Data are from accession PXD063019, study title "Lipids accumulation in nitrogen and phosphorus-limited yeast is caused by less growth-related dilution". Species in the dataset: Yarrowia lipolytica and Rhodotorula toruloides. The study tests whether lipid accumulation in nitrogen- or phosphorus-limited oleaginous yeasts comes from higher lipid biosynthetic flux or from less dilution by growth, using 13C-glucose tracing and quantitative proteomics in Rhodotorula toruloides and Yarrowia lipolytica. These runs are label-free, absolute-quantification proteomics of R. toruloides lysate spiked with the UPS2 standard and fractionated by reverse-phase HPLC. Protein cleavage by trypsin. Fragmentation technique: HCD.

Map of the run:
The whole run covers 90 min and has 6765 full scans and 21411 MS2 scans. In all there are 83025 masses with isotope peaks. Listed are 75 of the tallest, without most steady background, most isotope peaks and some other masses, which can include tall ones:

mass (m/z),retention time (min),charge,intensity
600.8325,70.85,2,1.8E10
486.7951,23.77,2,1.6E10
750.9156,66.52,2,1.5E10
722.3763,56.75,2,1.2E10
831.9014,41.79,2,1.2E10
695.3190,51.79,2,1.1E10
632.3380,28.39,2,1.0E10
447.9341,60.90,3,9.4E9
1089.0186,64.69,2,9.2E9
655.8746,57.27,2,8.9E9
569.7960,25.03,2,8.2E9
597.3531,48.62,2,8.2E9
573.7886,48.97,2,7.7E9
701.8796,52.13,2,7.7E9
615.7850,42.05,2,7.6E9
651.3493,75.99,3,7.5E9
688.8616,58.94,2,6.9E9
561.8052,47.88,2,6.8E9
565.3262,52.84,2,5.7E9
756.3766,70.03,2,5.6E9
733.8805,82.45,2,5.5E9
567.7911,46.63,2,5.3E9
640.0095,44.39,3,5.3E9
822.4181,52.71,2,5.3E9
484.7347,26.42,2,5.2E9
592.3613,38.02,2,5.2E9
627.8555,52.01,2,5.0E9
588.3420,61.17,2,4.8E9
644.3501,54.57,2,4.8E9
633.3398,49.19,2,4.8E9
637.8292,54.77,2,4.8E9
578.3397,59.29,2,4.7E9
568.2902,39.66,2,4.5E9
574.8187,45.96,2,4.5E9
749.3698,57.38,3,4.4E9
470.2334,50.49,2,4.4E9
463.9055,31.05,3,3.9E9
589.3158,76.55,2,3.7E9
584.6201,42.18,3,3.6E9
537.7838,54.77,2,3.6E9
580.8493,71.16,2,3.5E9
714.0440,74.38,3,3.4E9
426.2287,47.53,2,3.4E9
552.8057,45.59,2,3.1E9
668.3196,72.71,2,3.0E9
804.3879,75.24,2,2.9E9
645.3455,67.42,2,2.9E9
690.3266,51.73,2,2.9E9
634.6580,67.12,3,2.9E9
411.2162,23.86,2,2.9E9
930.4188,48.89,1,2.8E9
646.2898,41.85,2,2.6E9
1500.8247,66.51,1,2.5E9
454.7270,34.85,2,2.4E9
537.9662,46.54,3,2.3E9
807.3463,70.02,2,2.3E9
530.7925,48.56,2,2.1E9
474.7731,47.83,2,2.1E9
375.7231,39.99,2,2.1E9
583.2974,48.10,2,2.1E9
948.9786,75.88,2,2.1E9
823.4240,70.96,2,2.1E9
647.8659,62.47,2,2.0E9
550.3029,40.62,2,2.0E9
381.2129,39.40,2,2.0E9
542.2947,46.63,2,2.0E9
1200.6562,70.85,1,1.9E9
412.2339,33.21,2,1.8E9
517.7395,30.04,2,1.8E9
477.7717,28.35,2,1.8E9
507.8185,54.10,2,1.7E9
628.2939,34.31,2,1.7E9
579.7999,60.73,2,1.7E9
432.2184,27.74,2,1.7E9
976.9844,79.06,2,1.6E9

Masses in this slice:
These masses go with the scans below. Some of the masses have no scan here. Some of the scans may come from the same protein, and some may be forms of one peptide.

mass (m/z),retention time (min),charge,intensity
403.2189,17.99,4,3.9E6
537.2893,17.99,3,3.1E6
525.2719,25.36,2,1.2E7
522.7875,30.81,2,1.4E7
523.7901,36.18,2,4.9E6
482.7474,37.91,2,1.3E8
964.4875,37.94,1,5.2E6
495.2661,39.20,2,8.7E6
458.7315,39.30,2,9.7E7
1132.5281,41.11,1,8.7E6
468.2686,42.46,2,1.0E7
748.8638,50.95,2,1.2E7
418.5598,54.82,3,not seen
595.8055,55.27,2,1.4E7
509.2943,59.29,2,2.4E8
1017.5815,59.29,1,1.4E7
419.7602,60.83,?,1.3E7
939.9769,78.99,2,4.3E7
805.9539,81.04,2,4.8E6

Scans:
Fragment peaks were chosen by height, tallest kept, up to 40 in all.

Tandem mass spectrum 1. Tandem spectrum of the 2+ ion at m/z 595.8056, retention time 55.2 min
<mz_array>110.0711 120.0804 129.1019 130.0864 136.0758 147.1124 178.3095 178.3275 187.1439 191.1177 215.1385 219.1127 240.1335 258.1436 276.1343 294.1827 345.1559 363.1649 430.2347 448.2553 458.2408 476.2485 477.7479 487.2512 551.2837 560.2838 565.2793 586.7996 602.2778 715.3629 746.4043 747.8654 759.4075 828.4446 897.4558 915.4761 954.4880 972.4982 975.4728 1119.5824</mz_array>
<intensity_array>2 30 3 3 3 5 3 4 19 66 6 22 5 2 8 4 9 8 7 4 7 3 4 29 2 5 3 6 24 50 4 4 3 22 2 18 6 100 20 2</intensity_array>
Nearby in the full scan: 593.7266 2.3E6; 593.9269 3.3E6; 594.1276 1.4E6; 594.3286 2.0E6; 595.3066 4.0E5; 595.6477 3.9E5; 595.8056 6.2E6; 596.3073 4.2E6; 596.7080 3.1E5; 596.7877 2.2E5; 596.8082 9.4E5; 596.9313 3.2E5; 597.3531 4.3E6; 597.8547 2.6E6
Interpretation: AFGSILDGPGEK
Probability correct: 0.99
Lower-ranked matches: -
From: Importin-95 (AAT19DRAFT_10624, A0A2S9ZZB5)
Fragment matches: 147.11 is y1 | 430.23 is y4 | 487.25 is y5 | 602.28 is y6 | 715.36 is y7 | 828.44 is y8 | 915.48 is y9 | 458.24 is y9^2 | 972.50 is y10 | 560.28 is y11^2 | 219.11 is b2 | 276.13 is b3 | 363.16 is b4 | 476.25 is b5 | 129.10 is y1-H2O | 130.09 is y1-NH3 | 258.14 is y2-H2O | 954.49 is y10-H2O | 477.75 is y10-H2O^2 | 551.28 is y11-H2O^2 | 345.16 is b4-H2O | 897.46 is b10-H2O | 191.12 is a2 | 448.26 is a5 | 586.80 is precursor-H2O^2 | 120.08 is F immonium

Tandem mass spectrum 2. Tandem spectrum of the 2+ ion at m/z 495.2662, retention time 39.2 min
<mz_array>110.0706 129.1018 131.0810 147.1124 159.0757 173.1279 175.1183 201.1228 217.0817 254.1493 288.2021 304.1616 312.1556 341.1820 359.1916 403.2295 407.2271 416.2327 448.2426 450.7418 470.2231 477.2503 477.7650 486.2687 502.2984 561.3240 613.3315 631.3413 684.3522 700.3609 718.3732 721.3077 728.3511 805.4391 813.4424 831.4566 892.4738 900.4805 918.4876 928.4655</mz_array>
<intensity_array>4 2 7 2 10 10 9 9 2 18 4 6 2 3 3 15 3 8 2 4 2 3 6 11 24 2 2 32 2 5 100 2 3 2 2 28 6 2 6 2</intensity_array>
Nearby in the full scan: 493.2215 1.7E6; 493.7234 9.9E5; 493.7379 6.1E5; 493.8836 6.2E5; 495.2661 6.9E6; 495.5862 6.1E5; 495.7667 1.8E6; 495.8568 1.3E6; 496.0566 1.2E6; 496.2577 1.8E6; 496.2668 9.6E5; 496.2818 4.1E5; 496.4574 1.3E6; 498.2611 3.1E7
Interpretation: ASLSEVVER
Probability correct: 0.99
Lower-ranked matches: -
From: BY PROTMAP: gi|472587960|gb|EMS25456.1| homeobox protein YOX1/YHP1 [Rhodosporidium toruloides NP11] gi|647401537|emb|CDR47852.1| RHTO0S15e02740g1_1 [Rhodosporidium toruloides] (FGENESH: predicted gene_7.421, A0A0K3CI40)
Fragment matches: 175.12 is y1 | 304.16 is y2 | 403.23 is y3 | 502.30 is y4 | 631.34 is y5 | 718.37 is y6 | 831.46 is y7 | 416.23 is y7^2 | 918.49 is y8 | 159.08 is b2 | 359.19 is b4 | 613.33 is y5-H2O | 700.36 is y6-H2O | 813.44 is y7-H2O | 407.23 is y7-H2O^2 | 900.48 is y8-H2O | 450.74 is y8-H2O^2 | 254.15 is b3-H2O | 341.18 is b4-H2O | 470.22 is b5-H2O | 131.08 is a2 | 173.13 is internal SL-CO | 201.12 is internal SL | 217.08 is internal SE

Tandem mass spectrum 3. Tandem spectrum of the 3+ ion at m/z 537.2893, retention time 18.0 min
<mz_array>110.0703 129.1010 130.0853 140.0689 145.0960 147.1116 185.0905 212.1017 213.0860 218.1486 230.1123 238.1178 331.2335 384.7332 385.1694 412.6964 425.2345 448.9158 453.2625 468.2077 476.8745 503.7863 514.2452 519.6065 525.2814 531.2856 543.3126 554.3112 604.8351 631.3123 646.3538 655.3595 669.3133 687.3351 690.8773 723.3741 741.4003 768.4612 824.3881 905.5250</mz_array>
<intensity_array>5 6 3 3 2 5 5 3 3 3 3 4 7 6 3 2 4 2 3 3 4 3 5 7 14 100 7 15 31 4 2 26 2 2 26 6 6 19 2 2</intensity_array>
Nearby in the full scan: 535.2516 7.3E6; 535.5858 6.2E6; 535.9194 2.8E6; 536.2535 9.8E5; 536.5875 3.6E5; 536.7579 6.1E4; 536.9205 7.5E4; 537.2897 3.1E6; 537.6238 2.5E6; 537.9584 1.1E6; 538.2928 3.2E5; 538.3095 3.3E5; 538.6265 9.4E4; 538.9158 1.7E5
Interpretation: QTATTTTHPKPDLAK
Probability correct: 0.99
Lower-ranked matches: -
From: Phospholipase/carboxylesterase/thioesterase domain-containing protein (AAT19DRAFT_12906, A0A2T0AD31)
Fragment matches: 147.11 is y1 | 218.15 is y2 | 331.23 is y3 | 543.31 is y5 | 768.46 is y7 | 384.73 is y7^2 | 905.53 is y8 | 453.26 is y8^2 | 503.79 is y9^2 | 554.31 is y10^2 | 604.84 is y11^2 | 655.36 is y12^2 | 690.88 is y13^2 | 741.40 is y14^2 | 230.11 is b2 | 129.10 is y1-H2O | 130.09 is y1-NH3 | 646.35 is y12-H2O^2 | 212.10 is b2-H2O | 213.09 is b2-NH3 | 385.17 is b4-NH3 | 687.34 is b7-H2O | 824.39 is b8-H2O | 412.70 is b8-H2O^2 | 631.31 is b12-H2O^2 | 723.37 is b14-H2O^2 | 531.29 is precursor-H2O^3 | 110.07 is H immonium

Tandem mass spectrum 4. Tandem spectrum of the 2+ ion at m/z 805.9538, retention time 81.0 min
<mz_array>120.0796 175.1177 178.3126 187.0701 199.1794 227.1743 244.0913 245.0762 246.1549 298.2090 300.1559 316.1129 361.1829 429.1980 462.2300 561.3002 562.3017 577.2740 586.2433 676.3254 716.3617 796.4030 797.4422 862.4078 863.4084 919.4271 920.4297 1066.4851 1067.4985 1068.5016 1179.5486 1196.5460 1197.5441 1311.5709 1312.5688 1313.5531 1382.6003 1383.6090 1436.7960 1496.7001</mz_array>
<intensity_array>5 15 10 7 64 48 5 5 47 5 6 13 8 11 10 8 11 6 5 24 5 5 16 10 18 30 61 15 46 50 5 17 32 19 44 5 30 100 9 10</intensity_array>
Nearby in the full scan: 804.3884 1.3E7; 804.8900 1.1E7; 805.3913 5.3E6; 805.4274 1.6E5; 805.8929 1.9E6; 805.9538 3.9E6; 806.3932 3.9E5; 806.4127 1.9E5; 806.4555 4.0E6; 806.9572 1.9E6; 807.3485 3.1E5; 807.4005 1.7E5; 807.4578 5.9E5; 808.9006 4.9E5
Interpretation: no peptide assigned
Seems to contain ions of: ILADEFGWDVTDAR [z=2] - 175.12 is y1 | 227.17 is b2 | 246.15 is y2 | 361.18 is y3 | 462.23 is y4 | 561.30 is y5 | 676.33 is y6 | 862.41 is y7 | 919.43 is y8

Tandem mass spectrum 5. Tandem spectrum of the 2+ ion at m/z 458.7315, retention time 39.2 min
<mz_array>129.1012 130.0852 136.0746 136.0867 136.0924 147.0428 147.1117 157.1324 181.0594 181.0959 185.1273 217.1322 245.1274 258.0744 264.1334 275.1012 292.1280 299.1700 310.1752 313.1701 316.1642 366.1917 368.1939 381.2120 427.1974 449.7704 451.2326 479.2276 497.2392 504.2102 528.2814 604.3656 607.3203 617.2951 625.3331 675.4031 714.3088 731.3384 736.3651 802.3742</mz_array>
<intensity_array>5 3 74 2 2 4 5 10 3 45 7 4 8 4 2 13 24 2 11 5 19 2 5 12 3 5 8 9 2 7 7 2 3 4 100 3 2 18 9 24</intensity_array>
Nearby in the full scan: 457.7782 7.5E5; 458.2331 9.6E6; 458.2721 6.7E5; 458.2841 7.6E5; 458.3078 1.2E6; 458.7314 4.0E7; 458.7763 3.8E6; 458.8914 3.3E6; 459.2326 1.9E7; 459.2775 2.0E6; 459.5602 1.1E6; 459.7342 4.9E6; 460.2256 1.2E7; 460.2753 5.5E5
Interpretation: YQPFAYK
Probability correct: 0.99
Lower-ranked matches: -
From: D-xylose 1-dehydrogenase (NADP(+), D-xylono-1,5-lactone-forming) (FGENESH: predicted gene_10.161, A0A0K3CKJ4)
Fragment matches: 147.11 is y1 | 310.18 is y2 | 381.21 is y3 | 528.28 is y4 | 625.33 is y5 | 313.17 is y5^2 | 292.13 is b2 | 129.10 is y1-H2O | 130.09 is y1-NH3 | 736.37 is y6-NH3 | 275.10 is b2-NH3 | 264.13 is a2 | 217.13 is internal PF-CO | 245.13 is internal PF | 316.16 is internal PFA | 479.23 is internal PFAY | 136.07 is Y immonium
Apparently also in the isolation window: IANLC[Nethylmaleimide]EK [z=2] - 185.13 is b2 | 299.17 is b3 | 504.21 is y3 | 617.30 is y4 | 731.34 is y5 | 802.37 is y6

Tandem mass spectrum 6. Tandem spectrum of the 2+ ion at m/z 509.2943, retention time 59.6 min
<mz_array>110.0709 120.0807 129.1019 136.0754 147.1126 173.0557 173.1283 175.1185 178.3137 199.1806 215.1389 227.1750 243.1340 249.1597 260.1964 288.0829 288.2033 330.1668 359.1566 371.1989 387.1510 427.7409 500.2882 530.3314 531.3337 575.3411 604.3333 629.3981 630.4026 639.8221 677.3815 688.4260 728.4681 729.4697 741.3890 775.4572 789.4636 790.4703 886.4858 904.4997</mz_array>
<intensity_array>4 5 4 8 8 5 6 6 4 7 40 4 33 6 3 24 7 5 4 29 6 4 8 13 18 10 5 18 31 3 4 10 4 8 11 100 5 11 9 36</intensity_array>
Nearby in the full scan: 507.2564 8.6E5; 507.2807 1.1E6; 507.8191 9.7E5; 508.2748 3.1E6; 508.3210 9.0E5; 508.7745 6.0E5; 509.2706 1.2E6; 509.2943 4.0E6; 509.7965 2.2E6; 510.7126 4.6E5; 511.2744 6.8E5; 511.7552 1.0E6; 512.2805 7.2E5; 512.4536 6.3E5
Interpretation: IESLSEVLK
Probability correct: 0.99
Lower-ranked matches: -
From: histone deacetylase (RHTO0S_04e11804g, A0A061ARW6)
Fragment matches: 147.11 is y1 | 260.20 is y2 | 575.34 is y5 | 688.43 is y6 | 775.46 is y7 | 904.50 is y8 | 243.13 is b2 | 330.17 is b3 | 129.10 is y1-H2O | 886.49 is y8-H2O | 215.14 is a2 | 500.29 is precursor-H2O^2

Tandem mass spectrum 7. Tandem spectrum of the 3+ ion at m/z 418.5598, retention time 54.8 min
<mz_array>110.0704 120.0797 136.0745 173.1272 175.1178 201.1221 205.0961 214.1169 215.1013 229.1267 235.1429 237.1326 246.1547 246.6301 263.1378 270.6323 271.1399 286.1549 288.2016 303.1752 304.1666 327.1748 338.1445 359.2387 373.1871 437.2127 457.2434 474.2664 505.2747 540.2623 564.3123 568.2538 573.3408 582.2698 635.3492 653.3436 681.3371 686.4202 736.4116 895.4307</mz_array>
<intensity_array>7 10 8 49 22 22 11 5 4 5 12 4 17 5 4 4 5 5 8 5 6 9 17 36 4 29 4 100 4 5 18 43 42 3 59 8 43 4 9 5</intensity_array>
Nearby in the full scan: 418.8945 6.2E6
Interpretation: AEHVMLVDLAR
Probability correct: 0.99
Lower-ranked matches: -
From: ADC synthase (FGENESH: predicted gene_7.14, A0A0K3CFQ4)
Fragment matches: 175.12 is y1 | 246.15 is y2 | 359.24 is y3 | 474.27 is y4 | 573.34 is y5 | 686.42 is y6 | 338.14 is b3 | 437.21 is b4 | 568.25 is b5 | 681.34 is b6 | 895.43 is b8 | 229.13 is y2-NH3 | 457.24 is y4-NH3 | 653.34 is a6 | 215.10 is internal VD | 237.13 is internal HV | 110.07 is H immonium

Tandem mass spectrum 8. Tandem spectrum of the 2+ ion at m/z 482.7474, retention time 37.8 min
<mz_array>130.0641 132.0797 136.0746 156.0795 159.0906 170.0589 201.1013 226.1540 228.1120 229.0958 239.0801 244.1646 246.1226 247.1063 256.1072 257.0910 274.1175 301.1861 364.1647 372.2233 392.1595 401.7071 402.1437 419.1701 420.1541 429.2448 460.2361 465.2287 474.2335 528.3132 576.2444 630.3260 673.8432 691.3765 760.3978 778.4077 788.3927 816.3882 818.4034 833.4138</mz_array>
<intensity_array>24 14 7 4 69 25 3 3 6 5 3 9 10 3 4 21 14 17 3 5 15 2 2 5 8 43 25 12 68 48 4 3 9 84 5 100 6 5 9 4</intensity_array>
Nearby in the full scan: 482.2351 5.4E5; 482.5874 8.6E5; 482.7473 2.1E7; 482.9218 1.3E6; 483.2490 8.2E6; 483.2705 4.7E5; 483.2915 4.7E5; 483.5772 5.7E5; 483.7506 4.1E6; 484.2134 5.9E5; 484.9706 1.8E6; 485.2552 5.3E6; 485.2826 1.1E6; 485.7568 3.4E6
Interpretation: WSYVGAGPK
Probability correct: 0.99
Lower-ranked matches: -
From: ADC synthase (FGENESH: predicted gene_7.14, A0A0K3CFQ4)
Fragment matches: 244.16 is y2 | 301.19 is y3 | 372.22 is y4 | 429.24 is y5 | 528.31 is y6 | 691.38 is y7 | 778.41 is y8 | 274.12 is b2 | 226.15 is y2-H2O | 760.40 is y8-H2O | 256.11 is b2-H2O | 419.17 is b3-H2O | 246.12 is a2 | 474.23 is precursor-NH3^2 | 136.07 is Y immonium | 159.09 is W immonium

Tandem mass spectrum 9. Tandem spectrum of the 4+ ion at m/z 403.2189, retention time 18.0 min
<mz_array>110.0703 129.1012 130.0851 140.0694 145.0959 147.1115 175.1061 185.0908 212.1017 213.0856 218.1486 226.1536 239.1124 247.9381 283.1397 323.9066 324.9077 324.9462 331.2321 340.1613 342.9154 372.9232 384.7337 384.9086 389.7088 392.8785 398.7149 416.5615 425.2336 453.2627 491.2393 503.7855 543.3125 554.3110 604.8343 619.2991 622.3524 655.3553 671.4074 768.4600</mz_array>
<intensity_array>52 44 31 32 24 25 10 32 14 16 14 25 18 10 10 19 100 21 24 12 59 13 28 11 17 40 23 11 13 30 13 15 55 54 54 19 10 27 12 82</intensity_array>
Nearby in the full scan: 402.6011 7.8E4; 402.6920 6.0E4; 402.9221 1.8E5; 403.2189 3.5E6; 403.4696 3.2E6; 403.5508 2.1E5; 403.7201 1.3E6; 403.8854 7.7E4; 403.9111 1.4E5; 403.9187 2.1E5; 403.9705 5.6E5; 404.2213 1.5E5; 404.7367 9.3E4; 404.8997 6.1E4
The same neutral mass as scan 3, at another charge and at about the same time. Shared peaks include scan 3's y5, y7, y7^2, y8^2, y9^2, y10^2, y11^2 and y12^2.
Interpretation: QTATTTTHPKPDLAK
Probability correct: 0.99
Lower-ranked matches: -
From: Phospholipase/carboxylesterase/thioesterase domain-containing protein (AAT19DRAFT_12906, A0A2T0AD31)
Fragment matches: 147.11 is y1 | 218.15 is y2 | 331.23 is y3 | 543.31 is y5 | 671.41 is y6 | 768.46 is y7 | 384.73 is y7^2 | 453.26 is y8^2 | 503.79 is y9^2 | 554.31 is y10^2 | 604.83 is y11^2 | 655.36 is y12^2 | 129.10 is y1-H2O | 130.09 is y1-NH3 | 212.10 is b2-H2O | 213.09 is b2-NH3 | 283.14 is b3-H2O | 398.71 is precursor-H2O^4 | 226.15 is internal PK | 239.11 is internal TH | 340.16 is internal TTH | 622.35 is internal PKPDLA | 110.07 is H immonium

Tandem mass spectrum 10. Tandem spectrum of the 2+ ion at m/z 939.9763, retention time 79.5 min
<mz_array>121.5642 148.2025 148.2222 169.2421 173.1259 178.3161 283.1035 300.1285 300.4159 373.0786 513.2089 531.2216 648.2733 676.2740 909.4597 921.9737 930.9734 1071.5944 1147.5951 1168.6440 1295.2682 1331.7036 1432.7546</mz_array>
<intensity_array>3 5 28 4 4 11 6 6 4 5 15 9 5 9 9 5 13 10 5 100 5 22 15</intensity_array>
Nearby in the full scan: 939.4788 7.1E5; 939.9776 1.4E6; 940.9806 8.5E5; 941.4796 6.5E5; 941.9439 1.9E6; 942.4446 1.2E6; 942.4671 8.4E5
Interpretation: QGNFTYPPELETLELK
Probability correct: 0.90
Lower-ranked matches: -
From: D-xylose 1-dehydrogenase (NADP(+), D-xylono-1,5-lactone-forming) (FGENESH: predicted gene_10.161, A0A0K3CKJ4)
Fragment matches: 1071.59 is y9 | 1168.64 is y10 | 1331.70 is y11 | 1432.75 is y12 | 300.13 is b3 | 283.10 is b3-NH3 | 531.22 is b5-NH3 | 930.97 is precursor-H2O^2

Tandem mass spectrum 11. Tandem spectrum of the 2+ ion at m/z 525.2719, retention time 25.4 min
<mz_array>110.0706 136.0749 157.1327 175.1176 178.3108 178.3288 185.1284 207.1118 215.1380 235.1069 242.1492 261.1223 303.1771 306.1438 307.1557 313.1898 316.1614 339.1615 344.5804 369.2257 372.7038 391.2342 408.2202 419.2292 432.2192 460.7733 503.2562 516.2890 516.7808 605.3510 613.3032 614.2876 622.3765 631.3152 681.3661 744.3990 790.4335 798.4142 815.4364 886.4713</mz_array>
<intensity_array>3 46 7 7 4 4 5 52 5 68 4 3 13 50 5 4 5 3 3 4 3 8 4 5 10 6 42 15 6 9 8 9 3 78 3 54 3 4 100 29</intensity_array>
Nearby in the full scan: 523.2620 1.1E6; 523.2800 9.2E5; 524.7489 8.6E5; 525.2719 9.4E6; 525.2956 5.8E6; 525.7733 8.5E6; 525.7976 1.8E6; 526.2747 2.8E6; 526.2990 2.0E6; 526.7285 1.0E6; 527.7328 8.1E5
Interpretation: YAALQAEQR
Probability correct: 0.99
Lower-ranked matches: -
From: ADC synthase (FGENESH: predicted gene_7.14, A0A0K3CFQ4)
Fragment matches: 175.12 is y1 | 303.18 is y2 | 432.22 is y3 | 503.26 is y4 | 631.32 is y5 | 316.16 is y5^2 | 744.40 is y6 | 372.70 is y6^2 | 815.44 is y7 | 408.22 is y7^2 | 886.47 is y8 | 235.11 is b2 | 306.14 is b3 | 419.23 is b4 | 613.30 is y5-H2O | 614.29 is y5-NH3 | 307.16 is y5-H2O^2 | 798.41 is y7-NH3 | 207.11 is a2 | 391.23 is a4 | 157.13 is internal AL-CO | 185.13 is internal AL | 242.15 is internal LQ | 136.07 is Y immonium

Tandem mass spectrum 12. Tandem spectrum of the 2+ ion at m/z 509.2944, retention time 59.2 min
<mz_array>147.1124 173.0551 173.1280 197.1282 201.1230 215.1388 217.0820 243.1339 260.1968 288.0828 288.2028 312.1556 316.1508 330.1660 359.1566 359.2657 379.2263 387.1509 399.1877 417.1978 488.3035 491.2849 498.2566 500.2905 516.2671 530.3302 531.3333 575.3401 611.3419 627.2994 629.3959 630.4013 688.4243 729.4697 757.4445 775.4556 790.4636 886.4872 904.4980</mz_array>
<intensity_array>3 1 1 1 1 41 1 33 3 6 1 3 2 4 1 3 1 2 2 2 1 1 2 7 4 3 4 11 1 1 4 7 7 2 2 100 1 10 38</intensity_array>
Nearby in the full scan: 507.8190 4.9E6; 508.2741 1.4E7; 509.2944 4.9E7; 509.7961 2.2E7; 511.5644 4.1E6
The same precursor as scan 6 and at about the same time. The peaks in common include scan 6's b2, b3, y1, y2, y5, y6, y7 and y8.
Interpretation: IESLSEVLK
Probability correct: 0.99
Lower-ranked matches: -
From: histone deacetylase (RHTO0S_04e11804g, A0A061ARW6)
Fragment matches: 147.11 is y1 | 260.20 is y2 | 359.27 is y3 | 488.30 is y4 | 575.34 is y5 | 688.42 is y6 | 775.46 is y7 | 904.50 is y8 | 243.13 is b2 | 330.17 is b3 | 757.44 is y7-H2O | 379.23 is y7-H2O^2 | 886.49 is y8-H2O | 312.16 is b3-H2O | 215.14 is a2 | 500.29 is precursor-H2O^2 | 173.13 is internal SL-CO | 201.12 is internal SL | 217.08 is internal ES | 316.15 is internal SEV | 417.20 is internal ESLS

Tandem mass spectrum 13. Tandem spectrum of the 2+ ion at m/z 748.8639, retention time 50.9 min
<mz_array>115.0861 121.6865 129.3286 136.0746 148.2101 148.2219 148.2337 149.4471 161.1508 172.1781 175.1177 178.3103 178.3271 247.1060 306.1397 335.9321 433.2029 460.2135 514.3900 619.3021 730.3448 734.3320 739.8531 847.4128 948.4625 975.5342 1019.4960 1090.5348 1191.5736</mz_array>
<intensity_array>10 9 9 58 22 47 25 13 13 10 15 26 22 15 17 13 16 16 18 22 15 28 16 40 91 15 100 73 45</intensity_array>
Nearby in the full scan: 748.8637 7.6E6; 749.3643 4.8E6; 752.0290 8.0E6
Interpretation: AAYTAATLDSDLER
Probability correct: 0.99
Lower-ranked matches: -
From: histone deacetylase (RHTO0S_04e11804g, A0A061ARW6)
Fragment matches: 175.12 is y1 | 619.30 is y5 | 734.33 is y6 | 847.41 is y7 | 948.46 is y8 | 1019.50 is y9 | 1090.53 is y10 | 1191.57 is y11 | 306.14 is b3 | 460.21 is b5-H2O | 115.09 is a2 | 739.85 is precursor-H2O^2 | 136.07 is Y immonium

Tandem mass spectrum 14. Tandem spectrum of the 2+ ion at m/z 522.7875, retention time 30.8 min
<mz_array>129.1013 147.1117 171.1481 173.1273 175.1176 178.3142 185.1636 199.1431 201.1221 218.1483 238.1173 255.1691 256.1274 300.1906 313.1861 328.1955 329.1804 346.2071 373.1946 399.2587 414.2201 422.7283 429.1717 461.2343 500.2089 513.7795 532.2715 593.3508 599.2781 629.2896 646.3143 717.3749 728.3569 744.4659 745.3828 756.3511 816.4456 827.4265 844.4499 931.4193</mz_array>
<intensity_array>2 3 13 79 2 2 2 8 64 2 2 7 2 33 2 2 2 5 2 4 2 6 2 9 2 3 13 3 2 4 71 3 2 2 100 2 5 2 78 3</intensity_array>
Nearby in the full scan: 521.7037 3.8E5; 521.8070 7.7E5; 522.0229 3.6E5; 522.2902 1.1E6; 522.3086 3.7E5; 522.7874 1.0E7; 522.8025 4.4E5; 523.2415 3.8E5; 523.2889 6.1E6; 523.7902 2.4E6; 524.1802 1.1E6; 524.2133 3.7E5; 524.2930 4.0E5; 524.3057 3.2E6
Interpretation: SLVVNADQAK
Probability correct: 0.99
Lower-ranked matches: -
From: D-xylose 1-dehydrogenase (NADP(+), D-xylono-1,5-lactone-forming) (FGENESH: predicted gene_10.161, A0A0K3CKJ4)
Fragment matches: 147.11 is y1 | 218.15 is y2 | 346.21 is y3 | 461.23 is y4 | 532.27 is y5 | 646.31 is y6 | 745.38 is y7 | 373.19 is y7^2 | 844.45 is y8 | 422.73 is y8^2 | 201.12 is b2 | 300.19 is b3 | 399.26 is b4 | 827.43 is b8 | 129.10 is y1-H2O | 328.20 is y3-H2O | 329.18 is y3-NH3 | 629.29 is y6-NH3 | 728.36 is y7-NH3 | 173.13 is a2 | 513.78 is precursor-H2O^2 | 171.15 is internal VV-CO | 199.14 is internal VV | 313.19 is internal VVN | 429.17 is internal NADQ

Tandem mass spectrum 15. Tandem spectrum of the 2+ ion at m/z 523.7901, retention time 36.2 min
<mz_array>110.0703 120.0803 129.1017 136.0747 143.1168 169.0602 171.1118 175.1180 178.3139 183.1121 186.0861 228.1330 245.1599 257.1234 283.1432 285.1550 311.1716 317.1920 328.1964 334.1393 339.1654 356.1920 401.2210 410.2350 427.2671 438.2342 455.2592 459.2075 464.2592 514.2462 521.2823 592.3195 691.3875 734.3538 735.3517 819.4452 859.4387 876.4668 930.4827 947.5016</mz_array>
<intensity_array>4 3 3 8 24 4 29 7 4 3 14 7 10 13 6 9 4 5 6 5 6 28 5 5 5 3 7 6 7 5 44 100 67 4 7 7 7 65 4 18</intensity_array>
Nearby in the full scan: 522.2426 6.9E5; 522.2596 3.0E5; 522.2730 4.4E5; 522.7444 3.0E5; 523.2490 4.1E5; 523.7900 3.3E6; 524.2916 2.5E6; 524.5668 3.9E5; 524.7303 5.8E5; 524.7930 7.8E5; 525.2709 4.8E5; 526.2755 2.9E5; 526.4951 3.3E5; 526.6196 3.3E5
Interpretation: VAGQVAGFAAR
Probability correct: 0.99
Lower-ranked matches: -
From: U6 snRNA phosphodiesterase 1 (RHTO0S_12e00232g, A0A061B849)
Fragment matches: 175.12 is y1 | 317.19 is y3 | 464.26 is y4 | 521.28 is y5 | 592.32 is y6 | 691.39 is y7 | 819.45 is y8 | 876.47 is y9 | 947.50 is y10 | 171.11 is b2 | 228.13 is b3 | 356.19 is b4 | 455.26 is b5 | 859.44 is y9-NH3 | 930.48 is y10-NH3 | 339.17 is b4-NH3 | 438.23 is b5-NH3 | 143.12 is a2 | 328.20 is a4 | 427.27 is a5 | 186.09 is internal GQ | 257.12 is internal AGQ | 285.16 is internal GQV | 120.08 is F immonium

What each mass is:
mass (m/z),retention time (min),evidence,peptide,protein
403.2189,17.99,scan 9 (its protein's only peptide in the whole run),QTATTTTHPKPDLAK,Phospholipase/carboxylesterase/thioesterase domain-containing protein (A0A2T0AD31) (rests on one peptide)
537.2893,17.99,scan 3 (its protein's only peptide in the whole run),QTATTTTHPKPDLAK,Phospholipase/carboxylesterase/thioesterase domain-containing protein (A0A2T0AD31) (rests on one peptide)
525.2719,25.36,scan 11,YAALQAEQR,ADC synthase (A0A0K3CFQ4)
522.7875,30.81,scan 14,SLVVNADQAK,"D-xylose 1-dehydrogenase (NADP(+), D-xylono-1,5-lactone-forming) (A0A0K3CKJ4)"
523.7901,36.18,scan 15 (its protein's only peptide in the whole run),VAGQVAGFAAR,U6 snRNA phosphodiesterase 1 (A0A061B849) (rests on one peptide)
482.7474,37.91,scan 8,WSYVGAGPK,ADC synthase (A0A0K3CFQ4)
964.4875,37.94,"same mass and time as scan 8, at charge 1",WSYVGAGPK,ADC synthase (A0A0K3CFQ4)
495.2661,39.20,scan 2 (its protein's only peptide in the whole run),ASLSEVVER,BY PROTMAP: gi|472587960|gb|EMS25456.1| homeobox protein YOX1/YHP1 [Rhodosporidium toruloides NP11] gi|647401537|emb|CDR47852.1| RHTO0S15e02740g1_1 [Rhodosporidium toruloides] (A0A0K3CI40) (rests on one peptide)
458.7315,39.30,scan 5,YQPFAYK,"D-xylose 1-dehydrogenase (NADP(+), D-xylono-1,5-lactone-forming) (A0A0K3CKJ4)"
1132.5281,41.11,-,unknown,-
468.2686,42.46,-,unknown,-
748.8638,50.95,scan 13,AAYTAATLDSDLER,histone deacetylase (A0A061ARW6)
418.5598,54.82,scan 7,AEHVMLVDLAR,ADC synthase (A0A0K3CFQ4)
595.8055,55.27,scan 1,AFGSILDGPGEK,Importin-95 (A0A2S9ZZB5)
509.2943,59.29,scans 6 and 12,IESLSEVLK,histone deacetylase (A0A061ARW6)
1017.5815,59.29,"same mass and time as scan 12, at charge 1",IESLSEVLK,histone deacetylase (A0A061ARW6)
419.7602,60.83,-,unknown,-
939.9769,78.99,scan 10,QGNFTYPPELETLELK,"D-xylose 1-dehydrogenase (NADP(+), D-xylono-1,5-lactone-forming) (A0A0K3CKJ4)"
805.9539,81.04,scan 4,unknown,-

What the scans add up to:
- Scans 5, 10 and 14: 3 peptides of D-xylose 1-dehydrogenase (NADP(+), D-xylono-1,5-lactone-forming) (FGENESH: predicted gene_10.161, A0A0K3CKJ4). These scans cover residues 116-125, 146-152 and 372-387 of its 387 residues.
- Scans 6, 12 and 13: 2 peptides of histone deacetylase (RHTO0S_04e11804g, A0A061ARW6). These scans cover residues 568-576 and 631-644 of its 881 residues.
- Scans 7, 8 and 11: 3 peptides of ADC synthase (FGENESH: predicted gene_7.14, A0A0K3CFQ4). These scans cover residues 76-84, 363-373 and 521-529 of its 531 residues.